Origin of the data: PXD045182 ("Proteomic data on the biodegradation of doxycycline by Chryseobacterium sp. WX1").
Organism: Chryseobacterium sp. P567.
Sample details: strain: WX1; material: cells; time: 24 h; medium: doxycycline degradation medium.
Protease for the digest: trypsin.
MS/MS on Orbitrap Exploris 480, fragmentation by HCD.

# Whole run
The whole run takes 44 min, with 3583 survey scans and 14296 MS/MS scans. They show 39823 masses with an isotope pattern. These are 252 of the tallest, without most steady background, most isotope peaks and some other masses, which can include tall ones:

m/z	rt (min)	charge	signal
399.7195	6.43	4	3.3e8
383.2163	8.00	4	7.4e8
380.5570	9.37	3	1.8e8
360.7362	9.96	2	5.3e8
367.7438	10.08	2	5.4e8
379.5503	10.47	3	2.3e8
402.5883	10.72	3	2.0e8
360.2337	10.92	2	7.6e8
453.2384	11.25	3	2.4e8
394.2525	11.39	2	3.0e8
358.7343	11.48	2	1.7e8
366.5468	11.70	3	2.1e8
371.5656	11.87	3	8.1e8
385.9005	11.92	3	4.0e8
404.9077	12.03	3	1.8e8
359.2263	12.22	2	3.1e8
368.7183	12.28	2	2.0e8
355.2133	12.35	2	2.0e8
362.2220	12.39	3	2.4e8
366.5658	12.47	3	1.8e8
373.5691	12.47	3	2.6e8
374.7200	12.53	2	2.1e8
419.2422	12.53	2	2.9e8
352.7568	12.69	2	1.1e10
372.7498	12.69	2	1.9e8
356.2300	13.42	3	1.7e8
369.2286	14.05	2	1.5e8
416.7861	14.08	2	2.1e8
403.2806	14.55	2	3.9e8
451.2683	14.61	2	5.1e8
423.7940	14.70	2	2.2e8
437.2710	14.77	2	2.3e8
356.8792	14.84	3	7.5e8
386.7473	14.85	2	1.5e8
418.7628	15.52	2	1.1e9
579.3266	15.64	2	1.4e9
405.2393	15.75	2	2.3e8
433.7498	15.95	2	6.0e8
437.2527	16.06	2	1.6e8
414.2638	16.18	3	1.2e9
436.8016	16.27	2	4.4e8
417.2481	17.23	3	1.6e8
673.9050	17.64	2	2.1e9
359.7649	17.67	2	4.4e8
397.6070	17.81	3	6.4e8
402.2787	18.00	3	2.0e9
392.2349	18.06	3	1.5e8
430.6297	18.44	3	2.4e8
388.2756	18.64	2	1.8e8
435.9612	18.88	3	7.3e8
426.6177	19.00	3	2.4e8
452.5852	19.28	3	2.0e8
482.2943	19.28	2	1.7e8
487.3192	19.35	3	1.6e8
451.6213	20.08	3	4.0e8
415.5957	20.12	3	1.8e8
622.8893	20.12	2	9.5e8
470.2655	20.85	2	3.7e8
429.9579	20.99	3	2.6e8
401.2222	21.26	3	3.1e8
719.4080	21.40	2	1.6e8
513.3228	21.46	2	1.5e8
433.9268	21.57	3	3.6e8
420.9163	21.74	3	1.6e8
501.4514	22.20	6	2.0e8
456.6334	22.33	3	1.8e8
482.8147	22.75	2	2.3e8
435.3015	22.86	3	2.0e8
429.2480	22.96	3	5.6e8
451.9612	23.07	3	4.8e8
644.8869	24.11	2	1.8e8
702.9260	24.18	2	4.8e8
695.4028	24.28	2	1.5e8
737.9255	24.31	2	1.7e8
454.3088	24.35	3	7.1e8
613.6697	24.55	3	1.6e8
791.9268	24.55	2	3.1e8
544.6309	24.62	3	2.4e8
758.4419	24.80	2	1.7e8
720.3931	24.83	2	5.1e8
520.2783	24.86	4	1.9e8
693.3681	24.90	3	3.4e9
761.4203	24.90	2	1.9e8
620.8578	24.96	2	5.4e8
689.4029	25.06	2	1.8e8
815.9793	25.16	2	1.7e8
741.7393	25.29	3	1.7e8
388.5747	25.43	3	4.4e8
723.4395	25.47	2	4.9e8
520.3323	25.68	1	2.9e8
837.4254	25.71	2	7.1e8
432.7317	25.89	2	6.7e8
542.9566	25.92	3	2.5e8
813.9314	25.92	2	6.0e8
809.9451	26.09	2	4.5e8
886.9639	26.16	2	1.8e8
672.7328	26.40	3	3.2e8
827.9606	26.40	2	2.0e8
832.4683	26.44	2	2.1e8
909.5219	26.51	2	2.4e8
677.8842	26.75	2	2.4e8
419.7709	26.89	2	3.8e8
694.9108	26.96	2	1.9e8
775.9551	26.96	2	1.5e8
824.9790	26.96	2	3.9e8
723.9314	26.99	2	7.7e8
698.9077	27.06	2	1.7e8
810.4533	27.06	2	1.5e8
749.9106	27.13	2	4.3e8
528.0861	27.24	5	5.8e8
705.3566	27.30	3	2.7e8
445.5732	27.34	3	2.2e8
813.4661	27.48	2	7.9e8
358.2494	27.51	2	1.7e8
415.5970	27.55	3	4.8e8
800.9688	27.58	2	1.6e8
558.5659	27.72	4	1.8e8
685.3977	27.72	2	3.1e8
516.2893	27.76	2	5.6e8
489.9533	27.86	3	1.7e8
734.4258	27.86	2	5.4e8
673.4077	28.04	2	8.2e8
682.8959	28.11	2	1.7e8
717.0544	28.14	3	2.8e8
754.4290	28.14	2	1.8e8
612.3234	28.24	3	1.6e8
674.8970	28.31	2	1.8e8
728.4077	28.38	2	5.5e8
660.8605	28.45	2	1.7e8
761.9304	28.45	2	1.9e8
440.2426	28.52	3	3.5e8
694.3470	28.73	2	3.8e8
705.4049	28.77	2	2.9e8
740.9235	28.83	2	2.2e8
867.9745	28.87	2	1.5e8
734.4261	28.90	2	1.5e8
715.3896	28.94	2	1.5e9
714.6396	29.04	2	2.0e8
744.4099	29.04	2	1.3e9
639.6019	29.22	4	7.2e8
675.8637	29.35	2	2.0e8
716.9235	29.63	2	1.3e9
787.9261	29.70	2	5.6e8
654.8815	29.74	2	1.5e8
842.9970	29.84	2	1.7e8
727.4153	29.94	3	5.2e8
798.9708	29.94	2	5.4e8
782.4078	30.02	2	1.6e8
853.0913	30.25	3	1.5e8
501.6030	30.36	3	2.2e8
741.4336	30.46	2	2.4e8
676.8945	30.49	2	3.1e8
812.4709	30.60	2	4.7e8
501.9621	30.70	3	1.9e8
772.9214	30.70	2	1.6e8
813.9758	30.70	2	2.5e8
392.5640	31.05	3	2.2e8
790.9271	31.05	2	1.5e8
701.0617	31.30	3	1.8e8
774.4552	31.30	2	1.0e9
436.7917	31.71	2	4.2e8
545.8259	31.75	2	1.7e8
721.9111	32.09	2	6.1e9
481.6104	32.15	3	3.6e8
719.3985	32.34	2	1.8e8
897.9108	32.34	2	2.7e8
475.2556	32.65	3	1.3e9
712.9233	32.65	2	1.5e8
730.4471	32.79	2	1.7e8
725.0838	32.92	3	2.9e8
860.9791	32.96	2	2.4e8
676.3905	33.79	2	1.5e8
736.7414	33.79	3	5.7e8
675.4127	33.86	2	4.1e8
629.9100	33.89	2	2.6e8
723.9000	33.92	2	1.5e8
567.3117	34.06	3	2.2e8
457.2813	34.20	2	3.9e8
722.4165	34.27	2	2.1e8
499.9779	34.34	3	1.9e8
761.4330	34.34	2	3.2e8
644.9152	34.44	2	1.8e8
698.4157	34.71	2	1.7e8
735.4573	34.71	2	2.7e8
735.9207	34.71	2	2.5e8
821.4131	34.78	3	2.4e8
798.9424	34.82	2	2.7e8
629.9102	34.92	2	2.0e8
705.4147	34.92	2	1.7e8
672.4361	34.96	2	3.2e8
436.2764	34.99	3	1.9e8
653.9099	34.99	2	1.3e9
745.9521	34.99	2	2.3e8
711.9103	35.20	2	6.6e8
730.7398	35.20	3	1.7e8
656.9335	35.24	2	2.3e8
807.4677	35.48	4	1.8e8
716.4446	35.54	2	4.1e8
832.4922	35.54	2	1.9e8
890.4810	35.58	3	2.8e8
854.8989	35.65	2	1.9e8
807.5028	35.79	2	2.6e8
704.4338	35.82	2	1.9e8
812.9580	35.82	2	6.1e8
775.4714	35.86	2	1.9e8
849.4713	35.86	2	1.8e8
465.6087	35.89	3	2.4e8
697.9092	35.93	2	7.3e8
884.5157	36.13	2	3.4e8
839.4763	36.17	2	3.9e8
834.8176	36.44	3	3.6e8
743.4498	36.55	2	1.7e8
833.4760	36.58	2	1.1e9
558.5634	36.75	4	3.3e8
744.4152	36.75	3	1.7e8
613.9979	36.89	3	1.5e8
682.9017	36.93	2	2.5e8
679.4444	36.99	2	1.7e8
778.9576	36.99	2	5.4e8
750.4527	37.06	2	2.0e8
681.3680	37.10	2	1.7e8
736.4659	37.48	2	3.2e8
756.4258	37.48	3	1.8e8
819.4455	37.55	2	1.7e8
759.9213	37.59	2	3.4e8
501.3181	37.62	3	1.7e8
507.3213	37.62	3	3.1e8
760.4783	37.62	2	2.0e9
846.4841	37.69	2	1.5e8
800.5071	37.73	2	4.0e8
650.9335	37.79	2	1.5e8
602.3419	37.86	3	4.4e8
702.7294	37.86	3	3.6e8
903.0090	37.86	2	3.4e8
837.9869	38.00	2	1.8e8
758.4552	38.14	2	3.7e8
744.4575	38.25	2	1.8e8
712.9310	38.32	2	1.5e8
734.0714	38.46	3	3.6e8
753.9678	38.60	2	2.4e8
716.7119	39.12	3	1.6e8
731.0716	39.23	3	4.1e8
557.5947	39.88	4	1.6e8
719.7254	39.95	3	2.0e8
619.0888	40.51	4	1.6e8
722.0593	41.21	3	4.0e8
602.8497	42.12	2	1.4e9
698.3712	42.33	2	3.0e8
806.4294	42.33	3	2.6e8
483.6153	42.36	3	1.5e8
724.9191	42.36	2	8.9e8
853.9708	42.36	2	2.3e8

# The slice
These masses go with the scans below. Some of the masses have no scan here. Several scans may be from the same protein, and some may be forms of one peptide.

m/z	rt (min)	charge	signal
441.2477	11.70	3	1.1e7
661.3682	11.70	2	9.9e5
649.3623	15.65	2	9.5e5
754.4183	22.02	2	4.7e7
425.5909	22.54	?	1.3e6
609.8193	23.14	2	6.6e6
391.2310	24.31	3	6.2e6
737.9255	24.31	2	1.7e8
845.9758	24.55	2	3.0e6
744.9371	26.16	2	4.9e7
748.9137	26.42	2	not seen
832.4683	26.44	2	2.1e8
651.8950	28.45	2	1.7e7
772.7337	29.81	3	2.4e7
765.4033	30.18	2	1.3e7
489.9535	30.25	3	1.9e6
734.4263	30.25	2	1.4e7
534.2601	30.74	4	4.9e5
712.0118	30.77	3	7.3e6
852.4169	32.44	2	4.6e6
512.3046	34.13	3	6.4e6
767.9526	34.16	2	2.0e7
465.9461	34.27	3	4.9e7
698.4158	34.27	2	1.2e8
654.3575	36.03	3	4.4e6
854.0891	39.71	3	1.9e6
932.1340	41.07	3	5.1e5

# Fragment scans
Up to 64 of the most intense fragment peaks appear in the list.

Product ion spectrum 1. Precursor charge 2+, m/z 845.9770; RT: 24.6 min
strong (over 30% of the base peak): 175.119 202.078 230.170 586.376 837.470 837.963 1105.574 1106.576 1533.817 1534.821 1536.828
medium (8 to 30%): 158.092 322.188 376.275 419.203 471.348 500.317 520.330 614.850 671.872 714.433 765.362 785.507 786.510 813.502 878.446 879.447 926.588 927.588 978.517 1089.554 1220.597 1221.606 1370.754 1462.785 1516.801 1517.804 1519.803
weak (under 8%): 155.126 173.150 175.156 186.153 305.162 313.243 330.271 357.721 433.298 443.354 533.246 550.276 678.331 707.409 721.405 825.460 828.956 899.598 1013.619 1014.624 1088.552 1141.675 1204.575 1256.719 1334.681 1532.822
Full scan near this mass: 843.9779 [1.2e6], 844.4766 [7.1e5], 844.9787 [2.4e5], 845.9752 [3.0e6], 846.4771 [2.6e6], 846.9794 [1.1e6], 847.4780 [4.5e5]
Proposed peptide: [+229.1629]-KLDQVLSQNNFR
Estimated confidence: 50%
Close rivals: K[+229.1629]LDQVLSQNNFR (prob. 45%)
Localization is not certain.
Interpreted peaks (first sequence): 230.17: whole tag | 586.38: b3 | 1105.57: y9 | 175.12: y1 | 714.43: b4 | 813.50: b5 | 927.59: b6 M+1 | 926.59: b6 | 471.35: b2 | 879.45: y7 M+1 | 1220.60: y10 | 878.45: y7 | 786.51: a5 M+1 | 785.51: a5 | 765.36: y6 | 322.19: y2 | 158.09: y1-NH3 | 419.20: y3-NH3 | 330.27: a1 | 1141.68: b8 | 305.16: y2-NH3 | 533.25: y4-NH3 | 1014.62: b7 M+1 | 1013.62: b7 | 443.35: a2 | 678.33: y5 | 1088.55: y9-NH3 | 550.28: y4

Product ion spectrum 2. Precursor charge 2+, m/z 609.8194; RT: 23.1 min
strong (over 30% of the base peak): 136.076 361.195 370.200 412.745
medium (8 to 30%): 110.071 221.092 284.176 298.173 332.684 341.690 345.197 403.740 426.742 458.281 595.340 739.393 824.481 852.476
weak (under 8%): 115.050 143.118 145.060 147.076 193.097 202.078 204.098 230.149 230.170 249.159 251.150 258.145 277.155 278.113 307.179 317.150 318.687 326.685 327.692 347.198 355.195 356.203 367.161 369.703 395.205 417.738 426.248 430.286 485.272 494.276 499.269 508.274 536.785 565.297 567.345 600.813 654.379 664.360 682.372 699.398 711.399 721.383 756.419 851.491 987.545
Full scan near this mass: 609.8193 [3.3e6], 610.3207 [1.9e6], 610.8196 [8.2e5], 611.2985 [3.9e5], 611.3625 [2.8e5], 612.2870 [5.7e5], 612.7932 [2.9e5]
Proposed peptide: [+229.1629]-DLHSGLYGGA
Estimated confidence: 99%
Interpreted peaks: 370.20: b5(2+) | 361.20: b5-H2O(2+) | 136.08: Y immonium | 426.74: b6(2+) | 739.39: b5 | 458.28: b2 | 595.34: b3 | 345.20: b1 | 110.07: H immonium | 852.48: b6 | 824.48: a6 | 221.09: internal YG | 147.08: y2 | 682.37: b4 | 567.35: a3 | 204.10: y3 | 430.29: a2 | 367.16: y4 | 536.79: b8(2+) | 721.38: b5-H2O | 278.11: internal YGG | 508.27: b7(2+) | 115.05: internal GG | 249.16: internal LY-CO | 230.17: whole tag | 258.15: internal SGL | 417.74: b6-H2O(2+) | 193.10: internal YG-CO | 654.38: a4 | 499.27: b7-H2O(2+) | 395.21: internal LHSG | 565.30: b9(2+) | 664.36: b4-H2O | 145.06: internal SG | 277.16: internal LY | 711.40: a5 | 600.81: precursor-H2O(2+) | 251.15: internal LH

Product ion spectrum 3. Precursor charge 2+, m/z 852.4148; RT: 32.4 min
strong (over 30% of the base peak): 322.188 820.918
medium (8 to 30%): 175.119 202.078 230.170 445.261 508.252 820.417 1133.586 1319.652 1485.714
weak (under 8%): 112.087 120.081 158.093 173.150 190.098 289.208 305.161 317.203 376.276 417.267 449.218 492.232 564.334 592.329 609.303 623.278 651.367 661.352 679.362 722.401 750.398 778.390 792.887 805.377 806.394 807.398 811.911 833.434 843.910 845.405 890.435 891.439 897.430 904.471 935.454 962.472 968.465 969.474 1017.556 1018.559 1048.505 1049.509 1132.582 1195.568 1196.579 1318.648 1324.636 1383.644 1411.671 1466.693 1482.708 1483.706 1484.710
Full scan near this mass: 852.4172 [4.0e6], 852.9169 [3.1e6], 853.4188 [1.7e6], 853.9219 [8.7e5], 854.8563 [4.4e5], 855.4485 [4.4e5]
Proposed peptide: [+229.1629]-SQFSAM[+15.9949]AIDADFR
Estimated confidence: 99%
Interpreted peaks: 322.19: y2 | 508.25: y4 | 230.17: whole tag | 175.12: y1 | 820.42: precursor-CH4SO(2+) | 1133.59: b9-CH4SO M+1 | 445.26: b2 | 1318.65: b11-CH4SO | 750.40: b5 | 317.20: b1 | 1132.58: b9-CH4SO | 592.33: b3 | 564.33: a3 | 305.16: y2-NH3 | 679.36: b4 | 120.08: F immonium | 1196.58: b9 | 904.47: b7-CH4SO | 833.43: b6-CH4SO | 417.27: a2 | 722.40: a5 | 807.40: y7 | 651.37: a4 | 158.09: y1-NH3 | 289.21: a1 | 1048.51: y10-CH4SO | 843.91: precursor-NH3(2+) | 1017.56: b8-CH4SO | 1195.57: y11-CH4SO | 112.09: R-NH3 immonium | 623.28: y5 | 890.44: y8-CH4SO | 897.43: b6 | 968.47: b7 | 661.35: b4-H2O

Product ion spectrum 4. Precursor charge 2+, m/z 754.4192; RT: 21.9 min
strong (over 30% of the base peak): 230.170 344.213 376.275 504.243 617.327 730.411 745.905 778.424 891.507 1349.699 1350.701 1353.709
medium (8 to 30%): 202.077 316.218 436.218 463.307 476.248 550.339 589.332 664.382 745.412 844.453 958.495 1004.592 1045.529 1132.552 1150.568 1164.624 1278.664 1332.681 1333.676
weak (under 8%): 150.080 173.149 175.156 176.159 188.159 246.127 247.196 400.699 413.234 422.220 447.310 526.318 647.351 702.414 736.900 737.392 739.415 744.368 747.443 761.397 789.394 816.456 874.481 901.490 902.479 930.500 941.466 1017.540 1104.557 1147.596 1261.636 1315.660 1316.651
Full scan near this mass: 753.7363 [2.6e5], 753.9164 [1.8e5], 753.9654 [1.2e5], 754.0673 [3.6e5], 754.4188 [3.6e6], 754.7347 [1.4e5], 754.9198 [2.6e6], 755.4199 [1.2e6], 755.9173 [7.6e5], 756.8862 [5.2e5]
Proposed peptide: [+229.1629]-NC[+57.0215]ILNNSSK[+229.1629]
Estimated confidence: 99%
Interpreted peaks: 230.17: whole tag | 745.91: precursor-NH3(2+) | 504.24: b2 | 891.51: y6 | 617.33: b3 | 778.42: y5 | 730.41: b4 | 344.21: b1 | 376.28: y1 | 664.38: y4 | 589.33: a3 | 844.45: b5 | 550.34: y3 | 476.25: a2 | 1164.62: y8 | 463.31: y2 | 1004.59: y7 | 958.50: b6 | 745.41: precursor-H2O(2+) | 1045.53: b7 | 316.22: a1 | 1132.55: b8 | 761.40: y5-NH3 | 702.41: a4 | 930.50: a6 | 874.48: y6-NH3 | 1147.60: y8-NH3 | 816.46: a5 | 1017.54: a7 | 647.35: y4-NH3 | 941.47: b6-NH3

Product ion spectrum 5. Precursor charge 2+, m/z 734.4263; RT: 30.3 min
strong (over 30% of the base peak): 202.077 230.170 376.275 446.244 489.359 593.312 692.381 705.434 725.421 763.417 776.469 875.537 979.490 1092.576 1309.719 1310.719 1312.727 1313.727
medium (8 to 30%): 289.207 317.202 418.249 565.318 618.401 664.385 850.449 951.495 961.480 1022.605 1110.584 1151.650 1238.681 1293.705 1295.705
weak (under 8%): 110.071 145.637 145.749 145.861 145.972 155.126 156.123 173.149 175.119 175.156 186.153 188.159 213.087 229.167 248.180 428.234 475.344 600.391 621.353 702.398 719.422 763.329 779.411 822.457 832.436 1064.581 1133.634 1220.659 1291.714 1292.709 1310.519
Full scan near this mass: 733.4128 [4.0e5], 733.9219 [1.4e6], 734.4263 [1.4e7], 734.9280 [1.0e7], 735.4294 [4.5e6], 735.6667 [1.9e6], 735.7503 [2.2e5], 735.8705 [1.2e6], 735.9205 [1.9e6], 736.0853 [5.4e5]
Proposed peptide: [+229.1629]-SEFVASEIK[+229.1629]
Estimated confidence: 99%
Interpreted peaks: 230.17: whole tag | 376.28: y1 | 776.47: y5 | 593.31: b3 | 446.24: b2 | 979.49: b7 | 692.38: b4 | 763.42: b5 | 705.43: y4 | 489.36: y2 | 875.54: y6 | 725.42: precursor-H2O(2+) | 1092.58: b8 | 1022.61: y7 | 317.20: b1 | 850.45: b6 | 565.32: a3 | 664.39: a4 | 618.40: y3 | 1151.65: y8 | 418.25: a2 | 961.48: b7-H2O | 951.50: a7 | 289.21: a1 | 832.44: b6-H2O | 1064.58: a8 | 600.39: y3-H2O | 822.46: a6 | 428.23: b2-H2O | 1133.63: y8-H2O

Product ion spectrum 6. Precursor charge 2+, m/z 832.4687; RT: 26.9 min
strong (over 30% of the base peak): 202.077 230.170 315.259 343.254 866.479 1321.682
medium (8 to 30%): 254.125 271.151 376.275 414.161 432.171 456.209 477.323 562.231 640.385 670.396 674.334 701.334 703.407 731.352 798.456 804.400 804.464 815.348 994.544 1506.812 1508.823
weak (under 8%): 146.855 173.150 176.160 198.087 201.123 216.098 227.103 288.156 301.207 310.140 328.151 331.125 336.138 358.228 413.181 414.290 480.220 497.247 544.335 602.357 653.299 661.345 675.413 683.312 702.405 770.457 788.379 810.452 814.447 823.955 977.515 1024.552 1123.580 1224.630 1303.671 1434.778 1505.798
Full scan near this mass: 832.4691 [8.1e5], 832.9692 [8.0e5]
Proposed peptide: [+229.1629]-IPTEQPEYTK[+229.1629]
Estimated confidence: 60%
Close rivals: [+229.1629]-LPTEQPEYTK[+229.1629] (prob. 35%)
The sequence fits with Ile and with Leu.
Interpreted peaks (first sequence): 230.17: whole tag | 343.25: b1 | 1321.68: y9 | 866.48: y5 | 315.26: a1 | 640.39: y3 | 376.28: y1 | 477.32: y2 | 456.21: internal PTEQ | 798.46: b5 | 994.54: y6 | 670.40: b4 | 977.52: y6-NH3 | 227.10: internal PE | 661.35: y9(2+) | 770.46: a5 | 1123.58: y7 | 1224.63: y8 | 310.14: internal PTE-H2O | 1303.67: y9-H2O | 328.15: internal PTE | 1024.55: b7 | 823.96: precursor-NH3(2+)

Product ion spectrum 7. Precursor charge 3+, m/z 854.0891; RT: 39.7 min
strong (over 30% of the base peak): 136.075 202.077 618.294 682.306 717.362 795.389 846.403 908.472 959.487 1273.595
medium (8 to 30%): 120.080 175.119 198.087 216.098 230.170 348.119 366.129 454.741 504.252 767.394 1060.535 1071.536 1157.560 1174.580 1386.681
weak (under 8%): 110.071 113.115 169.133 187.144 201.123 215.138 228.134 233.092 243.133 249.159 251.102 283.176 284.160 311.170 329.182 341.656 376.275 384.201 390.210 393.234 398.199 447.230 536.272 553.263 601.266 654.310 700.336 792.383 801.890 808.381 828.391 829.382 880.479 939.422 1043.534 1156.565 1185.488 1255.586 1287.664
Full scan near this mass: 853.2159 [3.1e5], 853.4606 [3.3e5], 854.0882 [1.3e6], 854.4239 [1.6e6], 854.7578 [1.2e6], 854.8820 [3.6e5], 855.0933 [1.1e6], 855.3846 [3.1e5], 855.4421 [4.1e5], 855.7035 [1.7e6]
Proposed peptide: [+229.1629]-YC[+57.0215]EIIYSDLNTIEVNGGGSAR
Estimated confidence: 99%
Interpreted peaks: 908.47: b5 | 795.39: b4 | 846.40: y9 | 136.08: Y immonium | 682.31: b3 | 1273.60: b8 | 717.36: y8 | 618.29: y7 | 959.49: y10 | 1071.54: b6 | 1060.54: y11 | 1174.58: y12 | 504.25: y6 | 175.12: y1 | 230.17: whole tag | 1157.56: y12-NH3 | 216.10: internal NT | 366.13: internal YSD | 348.12: internal YSD-H2O | 767.39: a4 | 198.09: internal NT-H2O | 1386.68: b9 | 601.27: y7-NH3 | 187.14: internal TI-CO | 829.38: y9-NH3 | 553.26: b2 | 1156.57: y12-H2O | 828.39: y9-H2O | 654.31: a3 | 215.14: internal TI | 447.23: y5 | 243.13: internal EI | 880.48: a5 | 311.17: internal LNT-H2O | 393.23: b1 | 228.13: internal LN | 233.09: internal YS-H2O | 251.10: internal YS | 390.21: y4 | 1287.66: y13 | 329.18: internal LNT | 700.34: y8-NH3 | 1255.59: b8-H2O

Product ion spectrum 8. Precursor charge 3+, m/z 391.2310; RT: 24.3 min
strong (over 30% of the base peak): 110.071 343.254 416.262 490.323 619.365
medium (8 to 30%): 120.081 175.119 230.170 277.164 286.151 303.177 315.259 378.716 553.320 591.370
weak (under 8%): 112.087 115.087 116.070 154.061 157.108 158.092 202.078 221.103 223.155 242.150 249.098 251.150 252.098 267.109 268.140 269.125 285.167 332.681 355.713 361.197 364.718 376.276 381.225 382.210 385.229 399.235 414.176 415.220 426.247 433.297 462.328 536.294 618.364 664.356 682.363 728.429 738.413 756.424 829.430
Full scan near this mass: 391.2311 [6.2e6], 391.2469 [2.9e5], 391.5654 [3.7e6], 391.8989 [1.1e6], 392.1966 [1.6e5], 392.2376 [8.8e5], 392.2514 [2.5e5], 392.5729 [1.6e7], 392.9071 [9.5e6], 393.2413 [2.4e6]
Proposed peptide: [+229.1629]-LFEHIQR
Estimated confidence: 99%
Interpreted peaks: 110.07: H immonium | 619.37: b3 | 416.26: y3 | 343.25: b1 | 490.32: b2 | 303.18: y2 | 175.12: y1 | 120.08: F immonium | 553.32: y4 | 591.37: a3 | 277.16: y4(2+) | 230.17: whole tag | 378.72: b4(2+) | 315.26: a1 | 286.15: y2-NH3 | 223.16: internal HI-CO | 462.33: a2 | 829.43: y6 | 756.42: b4 | 682.36: y5 | 112.09: R-NH3 immonium | 251.15: internal HI | 728.43: a4 | 249.10: internal EH-H2O | 285.17: y2-H2O | 242.15: internal IQ | 415.22: y6(2+) | 399.24: y3-NH3 | 158.09: y1-NH3 | 385.23: precursor-H2O(3+) | 267.11: internal EH | 536.29: y4-NH3 | 664.36: y5-H2O | 414.18: internal FEH | 332.68: y5-H2O(2+) | 157.11: y1-H2O | 738.41: b4-H2O

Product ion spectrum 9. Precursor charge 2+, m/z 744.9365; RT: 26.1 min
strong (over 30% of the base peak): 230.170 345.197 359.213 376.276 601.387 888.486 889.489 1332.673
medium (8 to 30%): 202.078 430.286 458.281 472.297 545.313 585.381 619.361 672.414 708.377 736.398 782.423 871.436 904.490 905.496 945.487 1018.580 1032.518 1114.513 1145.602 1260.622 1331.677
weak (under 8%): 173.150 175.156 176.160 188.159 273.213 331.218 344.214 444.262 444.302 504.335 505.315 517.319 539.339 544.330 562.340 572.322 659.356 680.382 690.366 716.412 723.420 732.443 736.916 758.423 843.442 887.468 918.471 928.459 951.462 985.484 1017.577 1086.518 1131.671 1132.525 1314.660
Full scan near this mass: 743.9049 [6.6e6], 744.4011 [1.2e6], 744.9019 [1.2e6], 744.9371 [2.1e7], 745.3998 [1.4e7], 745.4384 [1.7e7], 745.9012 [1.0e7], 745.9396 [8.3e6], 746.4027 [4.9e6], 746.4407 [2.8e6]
Proposed peptide: [+229.1629]-EILSTDPQK[+229.1629]
Estimated confidence: 99%
Interpreted peaks: 601.39: y3 | 230.17: whole tag | 888.49: b6 | 376.28: y1 | 359.21: b1 | 472.30: b2 | 585.38: b3 | 905.50: y6 M+1 | 672.41: b4 | 904.49: y6 | 331.22: a1 | 444.30: a2 | 1017.58: y7 | 887.47: y6-NH3 | 504.34: y2 | 716.41: y4

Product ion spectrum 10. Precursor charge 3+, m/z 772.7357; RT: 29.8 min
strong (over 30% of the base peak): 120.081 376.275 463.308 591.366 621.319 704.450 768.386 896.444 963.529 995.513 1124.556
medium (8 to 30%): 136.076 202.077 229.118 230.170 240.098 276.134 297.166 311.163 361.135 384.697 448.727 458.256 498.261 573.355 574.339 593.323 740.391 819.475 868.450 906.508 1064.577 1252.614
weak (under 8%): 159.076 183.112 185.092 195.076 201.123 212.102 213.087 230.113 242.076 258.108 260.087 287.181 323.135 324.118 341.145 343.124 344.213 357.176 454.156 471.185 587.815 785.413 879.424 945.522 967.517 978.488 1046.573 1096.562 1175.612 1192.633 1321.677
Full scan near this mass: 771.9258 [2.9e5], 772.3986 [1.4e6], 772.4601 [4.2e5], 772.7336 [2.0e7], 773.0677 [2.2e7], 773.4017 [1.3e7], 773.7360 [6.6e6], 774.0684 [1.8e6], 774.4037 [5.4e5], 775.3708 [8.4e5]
Proposed peptide: [+229.1629]-NNYFQVEQTGSDIQSK[+229.1629]
Estimated confidence: 99%
Interpreted peaks: 896.44: b5 | 591.37: y3 | 463.31: y2 | 621.32: b3 | 768.39: b4 | 120.08: F immonium | 995.51: b6 | 1124.56: b7 | 376.28: y1 | 704.45: y4 | 963.53: y7 | 458.26: b2 | 230.17: whole tag | 574.34: y3-NH3 | 1064.58: y8 | 136.08: Y immonium | 819.48: y5 | 906.51: y6 | 593.32: a3 | 240.10: internal EQ-H2O | 276.13: internal FQ | 868.45: a5 | 740.39: a4 | 1252.61: b8 | 229.12: internal VE | 361.14: internal TGSD | 573.36: y3-H2O | 201.12: internal VE-CO | 967.52: a6 | 212.10: internal QT-H2O | 230.11: internal QT | 287.18: y3-H2O(2+) | 1192.63: y9 | 258.11: internal EQ | 344.21: b1 | 357.18: internal QVE | 1175.61: y9-NH3 | 242.08: internal GSD-H2O | 1096.56: a7 | 260.09: internal GSD | 945.52: y7-H2O | 159.08: internal TG | 978.49: b6-NH3 | 1046.57: y8-H2O | 879.42: b5-NH3 | 1321.68: y10 | 587.82: y9-H2O(2+)

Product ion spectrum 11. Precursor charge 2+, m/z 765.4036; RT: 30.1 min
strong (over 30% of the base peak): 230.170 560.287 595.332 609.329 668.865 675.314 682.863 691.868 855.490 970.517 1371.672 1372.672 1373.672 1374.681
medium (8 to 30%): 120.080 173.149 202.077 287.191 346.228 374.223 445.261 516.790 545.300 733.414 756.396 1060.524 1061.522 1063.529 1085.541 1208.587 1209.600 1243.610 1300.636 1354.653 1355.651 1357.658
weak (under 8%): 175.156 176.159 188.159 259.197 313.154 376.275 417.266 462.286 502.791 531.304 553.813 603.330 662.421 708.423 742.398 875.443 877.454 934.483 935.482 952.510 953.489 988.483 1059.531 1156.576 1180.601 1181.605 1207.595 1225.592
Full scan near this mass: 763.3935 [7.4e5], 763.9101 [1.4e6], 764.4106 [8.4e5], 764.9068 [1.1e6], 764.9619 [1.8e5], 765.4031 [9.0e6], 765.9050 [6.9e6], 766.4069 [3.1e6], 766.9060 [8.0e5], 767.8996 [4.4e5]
Proposed peptide: [+229.1629]-GSADDK[+229.1629]GQFF
Estimated confidence: 99%
Interpreted peaks: 609.33: b8(2+) | 675.31: b5 | 230.17: whole tag | 560.29: b4 | 855.49: y5 | 682.86: b9(2+) | 970.52: y6 | 756.40: precursor-H2O(2+) | 516.79: b6(2+) | 545.30: b7(2+) | 287.19: b1 | 374.22: b2 | 445.26: b3 | 1243.61: y9 | 1085.54: y7 | 120.08: F immonium | 346.23: a2 | 1156.58: y8 | 259.20: a1 | 417.27: a3 | 953.49: y6-NH3 | 952.51: y6-H2O | 313.15: y2

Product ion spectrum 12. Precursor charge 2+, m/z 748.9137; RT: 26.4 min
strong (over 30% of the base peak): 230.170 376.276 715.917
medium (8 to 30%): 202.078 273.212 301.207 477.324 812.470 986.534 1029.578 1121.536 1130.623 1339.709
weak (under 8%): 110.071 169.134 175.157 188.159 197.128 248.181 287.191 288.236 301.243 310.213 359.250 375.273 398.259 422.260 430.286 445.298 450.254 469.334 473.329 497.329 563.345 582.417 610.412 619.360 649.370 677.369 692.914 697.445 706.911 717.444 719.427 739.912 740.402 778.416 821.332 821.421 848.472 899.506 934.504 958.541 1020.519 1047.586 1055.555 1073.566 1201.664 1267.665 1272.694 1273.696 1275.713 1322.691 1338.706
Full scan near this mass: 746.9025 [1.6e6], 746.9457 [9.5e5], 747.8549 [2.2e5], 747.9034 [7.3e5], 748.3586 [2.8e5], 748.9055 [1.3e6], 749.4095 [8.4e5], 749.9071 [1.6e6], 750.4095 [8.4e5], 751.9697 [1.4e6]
Proposed peptide: [+229.1629]-GYLGVEGDTK[+229.1629]
Estimated confidence: 90%
Interpreted peaks: 376.28: y1 | 230.17: whole tag | 1029.58: y8-H2O | 477.32: y2 | 934.50: y7 | 1020.52: b8 | 450.25: b2 | 778.42: y5 | 422.26: a2 | 848.47: b6 | 1047.59: y8 | 563.35: b3 | 649.37: y4 | 287.19: b1 | 719.43: b5 | 739.91: precursor-H2O(2+) | 359.25: y1-NH3 | 740.40: precursor-NH3(2+)

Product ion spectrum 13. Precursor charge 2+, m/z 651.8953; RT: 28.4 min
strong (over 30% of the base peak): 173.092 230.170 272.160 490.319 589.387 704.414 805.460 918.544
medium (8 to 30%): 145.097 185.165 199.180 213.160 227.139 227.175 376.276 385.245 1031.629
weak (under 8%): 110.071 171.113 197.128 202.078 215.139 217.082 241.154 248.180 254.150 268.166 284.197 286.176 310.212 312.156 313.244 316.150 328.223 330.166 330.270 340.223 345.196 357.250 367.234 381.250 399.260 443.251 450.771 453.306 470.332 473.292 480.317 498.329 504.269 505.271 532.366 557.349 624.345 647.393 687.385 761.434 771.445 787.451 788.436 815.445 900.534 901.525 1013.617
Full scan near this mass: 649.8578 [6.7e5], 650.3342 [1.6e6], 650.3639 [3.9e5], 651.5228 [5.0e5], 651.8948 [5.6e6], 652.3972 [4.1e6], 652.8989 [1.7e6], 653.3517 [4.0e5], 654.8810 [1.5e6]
Proposed peptide: TAVLLTDVNK[+229.1629]
Estimated confidence: 99%
Interpreted peaks: 805.46: y5 | 272.16: b3 | 173.09: b2 | 490.32: y2 | 918.54: y6 | 589.39: y3 | 704.41: y4 | 230.17: whole tag | 376.28: y1 | 145.10: a2 | 385.25: b4 | 1031.63: y7 | 213.16: internal VL | 199.18: internal LL-CO | 185.17: internal VL-CO | 227.18: internal LL | 357.25: a4 | 900.53: y6-H2O | 284.20: internal AVL | 473.29: y2-NH3 | 367.23: b4-H2O | 215.14: internal LT | 328.22: internal LLT | 310.21: internal LLT-H2O | 787.45: y5-H2O | 788.44: y5-NH3 | 254.15: b3-H2O | 901.53: y6-NH3 | 450.77: y6-H2O(2+) | 480.32: b5-H2O | 330.17: internal LTD | 1013.62: y7-H2O | 312.16: internal LTD-H2O | 171.11: internal AV | 217.08: internal TD | 687.39: y4-NH3 | 498.33: b5 | 470.33: a5 | 443.25: internal LLTD | 316.15: internal TDV | 197.13: internal LT-H2O

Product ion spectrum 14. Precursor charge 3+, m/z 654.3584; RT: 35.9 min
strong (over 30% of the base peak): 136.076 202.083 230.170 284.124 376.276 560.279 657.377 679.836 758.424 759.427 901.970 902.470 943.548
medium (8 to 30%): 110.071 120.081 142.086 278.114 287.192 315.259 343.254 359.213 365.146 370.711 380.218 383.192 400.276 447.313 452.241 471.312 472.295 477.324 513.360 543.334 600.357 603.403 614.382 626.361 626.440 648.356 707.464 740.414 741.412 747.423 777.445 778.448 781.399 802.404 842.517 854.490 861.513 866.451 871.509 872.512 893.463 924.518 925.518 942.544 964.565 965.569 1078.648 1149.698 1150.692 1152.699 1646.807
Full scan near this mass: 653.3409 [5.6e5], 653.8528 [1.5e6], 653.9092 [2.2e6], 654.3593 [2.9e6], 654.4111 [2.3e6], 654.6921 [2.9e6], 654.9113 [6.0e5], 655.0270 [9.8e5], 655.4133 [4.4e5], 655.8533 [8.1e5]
Proposed peptide: [+229.1629]-GILISESEYDNLK[+229.1629] plus a sodium ion in place of a proton (+21.982 Da), site not determined
Estimated confidence: 90%
Interpreted peaks: 230.17: whole tag | 136.08: Y immonium | 376.28: y1 | 560.28: y7(2+) | 603.40: y3 | 452.24: y5(2+) | 648.36: precursor-H2O(3+) | 365.15: internal D[+21.9819]NL | 513.36: b3 | 740.41: y4 | 781.40: y11(2+) | 400.28: b2 | 370.71: y4(2+) | 842.52: b6 | 287.19: b1 | 626.44: b4

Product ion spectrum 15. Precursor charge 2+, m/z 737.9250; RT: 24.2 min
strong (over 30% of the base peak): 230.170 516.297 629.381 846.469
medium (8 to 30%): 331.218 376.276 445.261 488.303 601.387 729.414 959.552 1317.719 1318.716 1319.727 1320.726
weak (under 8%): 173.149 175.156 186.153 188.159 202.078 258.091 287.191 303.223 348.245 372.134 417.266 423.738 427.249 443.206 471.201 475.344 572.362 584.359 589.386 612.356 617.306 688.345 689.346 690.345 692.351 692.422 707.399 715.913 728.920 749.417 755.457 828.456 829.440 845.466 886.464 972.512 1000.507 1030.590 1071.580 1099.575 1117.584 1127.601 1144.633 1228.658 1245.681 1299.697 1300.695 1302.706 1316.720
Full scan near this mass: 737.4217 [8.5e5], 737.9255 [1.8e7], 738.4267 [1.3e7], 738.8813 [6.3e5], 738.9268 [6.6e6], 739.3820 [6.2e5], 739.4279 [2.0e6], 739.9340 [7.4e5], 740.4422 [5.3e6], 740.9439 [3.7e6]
Proposed peptide: [+229.1629]-TNALPC[+57.0215]NVK[+229.1629]
Estimated confidence: 99%
Interpreted peaks: 846.47: y5 | 629.38: b4 | 516.30: b3 | 230.17: whole tag | 376.28: y1 | 488.30: a3 | 601.39: a4 | 729.41: precursor-NH3(2+) | 445.26: b2 | 959.55: y6 | 331.22: b1 | 589.39: y3 | 475.34: y2 | 1144.63: y8 | 1000.51: b7 | 749.42: y4 | 728.92: precursor-H2O(2+) | 1099.58: b8 | 1030.59: y7 | 303.22: a1 | 372.13: internal PC[+57.0215]N | 471.20: internal PC[+57.0215]NV | 829.44: y5-NH3 | 886.46: b6 | 423.74: y5(2+) | 258.09: internal PC[+57.0215] | 417.27: a2 | 1071.58: a8 | 612.36: b4-NH3 | 972.51: a7 | 1127.60: y8-NH3 | 572.36: y3-NH3 | 427.25: b2-H2O

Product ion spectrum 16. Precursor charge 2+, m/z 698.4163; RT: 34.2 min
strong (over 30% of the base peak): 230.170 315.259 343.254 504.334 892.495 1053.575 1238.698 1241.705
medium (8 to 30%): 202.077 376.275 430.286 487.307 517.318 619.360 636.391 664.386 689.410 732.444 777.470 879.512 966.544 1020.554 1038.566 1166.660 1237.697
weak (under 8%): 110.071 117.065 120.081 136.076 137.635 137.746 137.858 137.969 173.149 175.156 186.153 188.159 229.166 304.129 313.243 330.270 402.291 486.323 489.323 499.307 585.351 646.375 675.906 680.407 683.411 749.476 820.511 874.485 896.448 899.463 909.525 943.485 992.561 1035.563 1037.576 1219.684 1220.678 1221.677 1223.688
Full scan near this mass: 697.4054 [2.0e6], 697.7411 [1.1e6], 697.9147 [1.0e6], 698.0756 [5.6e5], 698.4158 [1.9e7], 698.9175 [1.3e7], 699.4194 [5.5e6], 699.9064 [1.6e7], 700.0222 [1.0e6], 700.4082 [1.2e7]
Proposed peptide: [+229.1629]-ISSFIDQK[+229.1629]
Estimated confidence: 99%
Interpreted peaks: 230.17: whole tag | 504.33: y2 | 892.50: b6 | 1053.58: y7 | 343.25: b1 | 315.26: a1 | 664.39: b4 | 619.36: y3 | 376.28: y1 | 777.47: b5 | 517.32: b3 | 430.29: b2 | 732.44: y4 | 966.54: y6 | 689.41: precursor-H2O(2+) | 487.31: y2-NH3 | 879.51: y5 | 1020.55: b7 | 636.39: a4 | 489.32: a3 | 486.32: y2-H2O | 646.38: b4-H2O | 749.48: a5 | 120.08: F immonium | 992.56: a7 | 1035.56: y7-H2O | 499.31: b3-H2O | 402.29: a2 | 874.49: b6-H2O

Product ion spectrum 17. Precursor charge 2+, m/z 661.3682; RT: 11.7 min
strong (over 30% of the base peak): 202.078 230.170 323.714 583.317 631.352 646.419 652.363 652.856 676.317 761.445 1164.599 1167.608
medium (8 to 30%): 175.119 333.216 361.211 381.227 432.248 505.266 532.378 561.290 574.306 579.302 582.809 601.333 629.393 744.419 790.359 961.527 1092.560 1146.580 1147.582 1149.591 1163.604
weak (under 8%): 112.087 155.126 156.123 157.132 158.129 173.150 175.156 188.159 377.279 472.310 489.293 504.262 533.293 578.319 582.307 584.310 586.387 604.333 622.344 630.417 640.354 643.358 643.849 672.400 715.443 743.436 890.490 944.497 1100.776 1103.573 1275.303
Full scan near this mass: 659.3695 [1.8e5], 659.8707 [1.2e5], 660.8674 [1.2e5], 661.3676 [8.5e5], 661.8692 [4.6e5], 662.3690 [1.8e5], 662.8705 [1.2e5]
Proposed peptide: [+229.1629]-MAEN[+0.9840]NK[+229.1629]R
Estimated confidence: 99%
Interpreted peaks: 652.86: precursor-NH3(2+) | 646.42: y3 | 676.32: b4 | 652.36: precursor-H2O(2+) | 230.17: whole tag | 761.45: y4 | 175.12: y1 | 561.29: b3 | 629.39: y3-NH3 | 361.21: b1 | 381.23: y4(2+) | 961.53: y6 | 333.22: a1 | 432.25: b2 | 790.36: b5 | 744.42: y4-NH3 | 532.38: y2 | 472.31: internal NK[+229.1629] | 533.29: a3 | 743.44: y4-H2O | 890.49: y5 | 112.09: R-NH3 immonium | 944.50: y6-NH3

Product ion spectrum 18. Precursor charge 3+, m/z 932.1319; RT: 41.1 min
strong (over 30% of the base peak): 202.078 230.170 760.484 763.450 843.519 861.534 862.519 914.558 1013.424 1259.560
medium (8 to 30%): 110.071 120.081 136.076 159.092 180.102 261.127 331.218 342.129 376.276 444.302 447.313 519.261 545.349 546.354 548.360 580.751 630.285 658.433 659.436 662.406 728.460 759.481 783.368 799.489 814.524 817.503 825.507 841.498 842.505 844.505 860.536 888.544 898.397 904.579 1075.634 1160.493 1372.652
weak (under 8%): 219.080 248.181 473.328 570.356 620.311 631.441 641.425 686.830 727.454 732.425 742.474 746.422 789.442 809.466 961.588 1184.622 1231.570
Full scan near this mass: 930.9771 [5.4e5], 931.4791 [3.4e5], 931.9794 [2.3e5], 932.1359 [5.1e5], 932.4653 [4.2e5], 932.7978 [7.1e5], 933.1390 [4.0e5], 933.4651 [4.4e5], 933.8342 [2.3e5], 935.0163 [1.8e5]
Proposed peptide: [+229.1629]-SSDTYN[+0.9840]DFVLM[+15.9949]AENVVTNTAK[+229.1629]
Estimated confidence: 99%
Interpreted peaks: 862.52: y6 | 763.45: y5 | 1013.42: b7 | 230.17: whole tag | 1259.56: b9 | 376.28: y1 | 120.08: F immonium | 1160.49: b8 | 447.31: y2 | 136.08: Y immonium | 662.41: y4 | 898.40: b6 | 783.37: b5 | 519.26: b3 | 548.36: y3 | 1372.65: b10 | 844.51: y6-H2O | 1075.63: y8 | 620.31: b4 | 1231.57: a9 | 961.59: y7 | 746.42: y5-NH3

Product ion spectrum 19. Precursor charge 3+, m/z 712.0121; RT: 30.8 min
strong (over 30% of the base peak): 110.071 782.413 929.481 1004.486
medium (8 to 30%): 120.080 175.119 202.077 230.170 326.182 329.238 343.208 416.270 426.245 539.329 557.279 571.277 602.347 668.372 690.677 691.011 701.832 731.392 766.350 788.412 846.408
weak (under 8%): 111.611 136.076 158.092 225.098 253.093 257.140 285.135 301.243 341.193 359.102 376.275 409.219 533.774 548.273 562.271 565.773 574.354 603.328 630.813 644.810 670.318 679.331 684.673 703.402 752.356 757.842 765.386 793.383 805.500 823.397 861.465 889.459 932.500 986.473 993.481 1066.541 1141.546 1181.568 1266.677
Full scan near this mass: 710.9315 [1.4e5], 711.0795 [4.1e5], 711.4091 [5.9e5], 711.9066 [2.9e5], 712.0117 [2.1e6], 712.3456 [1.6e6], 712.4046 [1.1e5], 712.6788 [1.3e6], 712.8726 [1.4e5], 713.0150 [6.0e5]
Proposed peptide: [+229.1629]-VSWEGTDHFNELM[+15.9949]PAR
Estimated confidence: 99%
Interpreted peaks: 110.07: H immonium | 1004.49: b7 | 782.41: y7-CH4SO | 929.48: y8-CH4SO | 571.28: b8(2+) | 691.01: precursor-CH4SO(3+) M+1 | 731.39: b4 | 175.12: y1 | 230.17: whole tag | 343.21: y3 | 766.35: b11(2+) | 120.08: F immonium | 539.33: y5-CH4SO | 690.68: precursor-CH4SO(3+) | 326.18: y3-NH3 | 602.35: b3 | 668.37: y6-CH4SO | 701.83: b10(2+) | 416.27: b2 | 846.41: y7 | 329.24: b1 | 426.25: y4-CH4SO | 788.41: b5 | 993.48: y8 | 644.81: b9(2+) | 889.46: b6 | 301.24: a1 | 225.10: internal DH-CO | 1066.54: y9-CH4SO | 603.33: y5 | 533.77: y9-CH4SO(2+) | 574.35: a3 | 562.27: b8-H2O(2+) | 253.09: internal DH | 285.14: internal HF | 257.14: internal HF-CO | 861.47: a6 | 986.47: b7-H2O | 158.09: y1-NH3 | 565.77: y9(2+) | 757.84: b11-NH3(2+) | 1141.55: b8 | 1181.57: y10-CH4SO

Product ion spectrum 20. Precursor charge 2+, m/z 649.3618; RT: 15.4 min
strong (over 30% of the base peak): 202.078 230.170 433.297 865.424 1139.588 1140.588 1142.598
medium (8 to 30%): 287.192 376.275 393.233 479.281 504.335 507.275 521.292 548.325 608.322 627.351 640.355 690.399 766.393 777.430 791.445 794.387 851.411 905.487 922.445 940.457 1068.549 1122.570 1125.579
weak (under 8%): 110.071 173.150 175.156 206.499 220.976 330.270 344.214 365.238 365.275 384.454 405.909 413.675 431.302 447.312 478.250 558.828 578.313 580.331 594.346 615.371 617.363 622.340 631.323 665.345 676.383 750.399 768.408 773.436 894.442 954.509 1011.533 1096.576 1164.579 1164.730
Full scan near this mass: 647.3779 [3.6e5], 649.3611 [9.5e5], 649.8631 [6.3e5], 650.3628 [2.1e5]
Proposed peptide: [+229.1629]-GGYTGEGAK[+229.1629]
Estimated confidence: 99%
Interpreted peaks: 230.17: whole tag | 376.28: y1 | 504.34: y3 | 640.36: precursor-H2O(2+) | 690.40: y5 | 794.39: b6 | 791.45: y6 | 507.28: b3 | 922.45: b8 | 608.32: b4 | 766.39: a6 | 851.41: b7 | 287.19: b1 | 479.28: a3 | 665.35: b5 | 954.51: y7 | 344.21: b2 | 447.31: y2 | 1011.53: y8 | 580.33: a4 | 615.37: y4-H2O | 773.44: y6-H2O

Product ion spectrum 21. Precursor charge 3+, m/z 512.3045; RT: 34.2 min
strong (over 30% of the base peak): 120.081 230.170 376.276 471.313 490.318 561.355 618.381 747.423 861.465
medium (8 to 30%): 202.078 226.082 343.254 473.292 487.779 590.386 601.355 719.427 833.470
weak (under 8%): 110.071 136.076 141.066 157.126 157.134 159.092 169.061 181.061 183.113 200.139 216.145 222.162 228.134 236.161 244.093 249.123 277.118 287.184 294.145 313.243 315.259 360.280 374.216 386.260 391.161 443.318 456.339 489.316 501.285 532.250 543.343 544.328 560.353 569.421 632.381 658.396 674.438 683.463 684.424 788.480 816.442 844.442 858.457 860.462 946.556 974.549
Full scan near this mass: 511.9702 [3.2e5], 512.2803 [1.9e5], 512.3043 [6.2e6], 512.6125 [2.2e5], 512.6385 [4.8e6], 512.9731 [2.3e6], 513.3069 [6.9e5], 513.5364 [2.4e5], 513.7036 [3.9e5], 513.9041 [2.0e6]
Proposed peptide: [+229.1629]-LQFENLANK[+229.1629]
Estimated confidence: 99%
Interpreted peaks: 490.32: y2 | 861.47: b5 | 561.36: y3 | 471.31: b2 | 747.42: b4 | 120.08: F immonium | 618.38: b3 | 376.28: y1 | 230.17: whole tag | 343.25: b1 | 473.29: y2-NH3 | 833.47: a5 | 590.39: a3 | 719.43: a4 | 226.08: internal EN-H2O | 601.36: b3-NH3 | 674.44: y4 | 544.33: y3-NH3 | 200.14: internal NL-CO | 277.12: internal FE | 788.48: y5 | 315.26: a1 | 443.32: a2 | 844.44: b5-NH3 | 974.55: b6 | 244.09: internal EN | 391.16: internal FEN | 249.12: internal FE-CO | 228.13: internal NL | 543.34: y3-H2O | 946.56: a6

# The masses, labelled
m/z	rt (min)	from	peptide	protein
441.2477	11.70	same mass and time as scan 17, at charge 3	[+229.1629]-MAEN[+0.9840]NK[+229.1629]R	VWA domain-containing protein (A0A411DND8)
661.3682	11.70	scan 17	[+229.1629]-MAEN[+0.9840]NK[+229.1629]R	VWA domain-containing protein (A0A411DND8)
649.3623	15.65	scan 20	[+229.1629]-GGYTGEGAK[+229.1629]	Dipeptidase (A0A411DI90)
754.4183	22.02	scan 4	[+229.1629]-NC[+57.0215]ILNNSSK[+229.1629]	SCP domain-containing protein (A0A411DQ95)
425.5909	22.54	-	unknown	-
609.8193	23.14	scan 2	[+229.1629]-DLHSGLYGGA	Dipeptidase (A0A411DI90)
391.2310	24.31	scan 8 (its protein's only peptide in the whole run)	[+229.1629]-LFEHIQR	ATP-dependent DNA helicase RecQ (A0A411DK58) (rests on one peptide)
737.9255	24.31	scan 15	[+229.1629]-TNALPC[+57.0215]NVK[+229.1629]	Dipeptidase (A0A411DI90)
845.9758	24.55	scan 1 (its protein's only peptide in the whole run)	[+229.1629]-KLDQVLSQNNFR (site uncertain)	Uncharacterized protein (A0A3G5YWW8) (rests on one peptide)
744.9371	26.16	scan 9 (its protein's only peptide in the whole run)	[+229.1629]-EILSTDPQK[+229.1629]	RNA methyltransferase (A0A411DTJ9) (rests on one peptide)
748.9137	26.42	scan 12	[+229.1629]-GYLGVEGDTK[+229.1629]	SCP domain-containing protein (A0A411DQ95)
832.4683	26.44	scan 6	[+229.1629]-IPTEQPEYTK[+229.1629] (I or L uncertain)	VWA domain-containing protein (A0A411DND8)
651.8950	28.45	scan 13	TAVLLTDVNK[+229.1629]	a variant or close relative of VWA domain-containing protein (A0A411DND8)
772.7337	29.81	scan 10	[+229.1629]-NNYFQVEQTGSDIQSK[+229.1629]	Amidinotransferase (A0A411DND2)
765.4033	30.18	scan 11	[+229.1629]-GSADDK[+229.1629]GQFF	Dipeptidase (A0A411DI90)
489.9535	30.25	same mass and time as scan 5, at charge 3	[+229.1629]-SEFVASEIK[+229.1629]	Enoyl-CoA hydratase/isomerase family protein (A0A411DSQ5)
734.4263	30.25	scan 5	[+229.1629]-SEFVASEIK[+229.1629]	Enoyl-CoA hydratase/isomerase family protein (A0A411DSQ5)
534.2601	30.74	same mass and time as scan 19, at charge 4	[+229.1629]-VSWEGTDHFNELM[+15.9949]PAR	Enoyl-CoA hydratase/isomerase family protein (A0A411DSQ5)
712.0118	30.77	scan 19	[+229.1629]-VSWEGTDHFNELM[+15.9949]PAR	Enoyl-CoA hydratase/isomerase family protein (A0A411DSQ5)
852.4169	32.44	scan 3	[+229.1629]-SQFSAM[+15.9949]AIDADFR	Enoyl-CoA hydratase/isomerase family protein (A0A411DSQ5)
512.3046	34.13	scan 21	[+229.1629]-LQFENLANK[+229.1629]	DNA recombination protein RmuC (A0A411DNS2)
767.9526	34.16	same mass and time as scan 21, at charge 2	[+229.1629]-LQFENLANK[+229.1629]	DNA recombination protein RmuC (A0A411DNS2)
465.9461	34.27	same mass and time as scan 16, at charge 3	[+229.1629]-ISSFIDQK[+229.1629]	VWA domain-containing protein (A0A411DND8)
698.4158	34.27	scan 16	[+229.1629]-ISSFIDQK[+229.1629]	VWA domain-containing protein (A0A411DND8)
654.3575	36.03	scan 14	[+229.1629]-GILISESEYDNLK[+229.1629] and a sodium ion in place of a proton (+21.982 Da), position not fixed by the fragments	VWA domain-containing protein (A0A411DND8)
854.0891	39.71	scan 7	[+229.1629]-YC[+57.0215]EIIYSDLNTIEVNGGGSAR	Amidinotransferase (A0A411DND2)
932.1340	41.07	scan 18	[+229.1629]-SSDTYN[+0.9840]DFVLM[+15.9949]AENVVTNTAK[+229.1629]	VWA domain-containing protein (A0A411DND8)

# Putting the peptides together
- Scans 2, 11, 15 and 20: 4 peptides of Dipeptidase (EU348_02590, A0A411DI90, Chryseobacterium indologenes). These scans cover residues 122-131, 143-151, 216-225 and 311-319 of its 459 residues.
- Scans 3, 5 and 19: 3 peptides of Enoyl-CoA hydratase/isomerase family protein (EU348_20125, A0A411DSQ5, Chryseobacterium indologenes). These scans cover residues 2-10, 154-166 and 212-227 of its 254 residues.
- Scans 4 and 12: 2 peptides of SCP domain-containing protein (EU348_15680, A0A411DQ95, Chryseobacterium indologenes). These scans cover residues 91-99 and 131-140 of its 193 residues.
- Scans 6, 13, 14, 16, 17 and 18: 6 peptides of VWA domain-containing protein (EU348_11680, A0A411DND8, Chryseobacterium indologenes) or of its close relatives.
- Scans 7 and 10: 2 peptides of Amidinotransferase (EU348_12095, A0A411DND2, Chryseobacterium indologenes). These scans cover residues 24-39 and 276-296 of its 307 residues.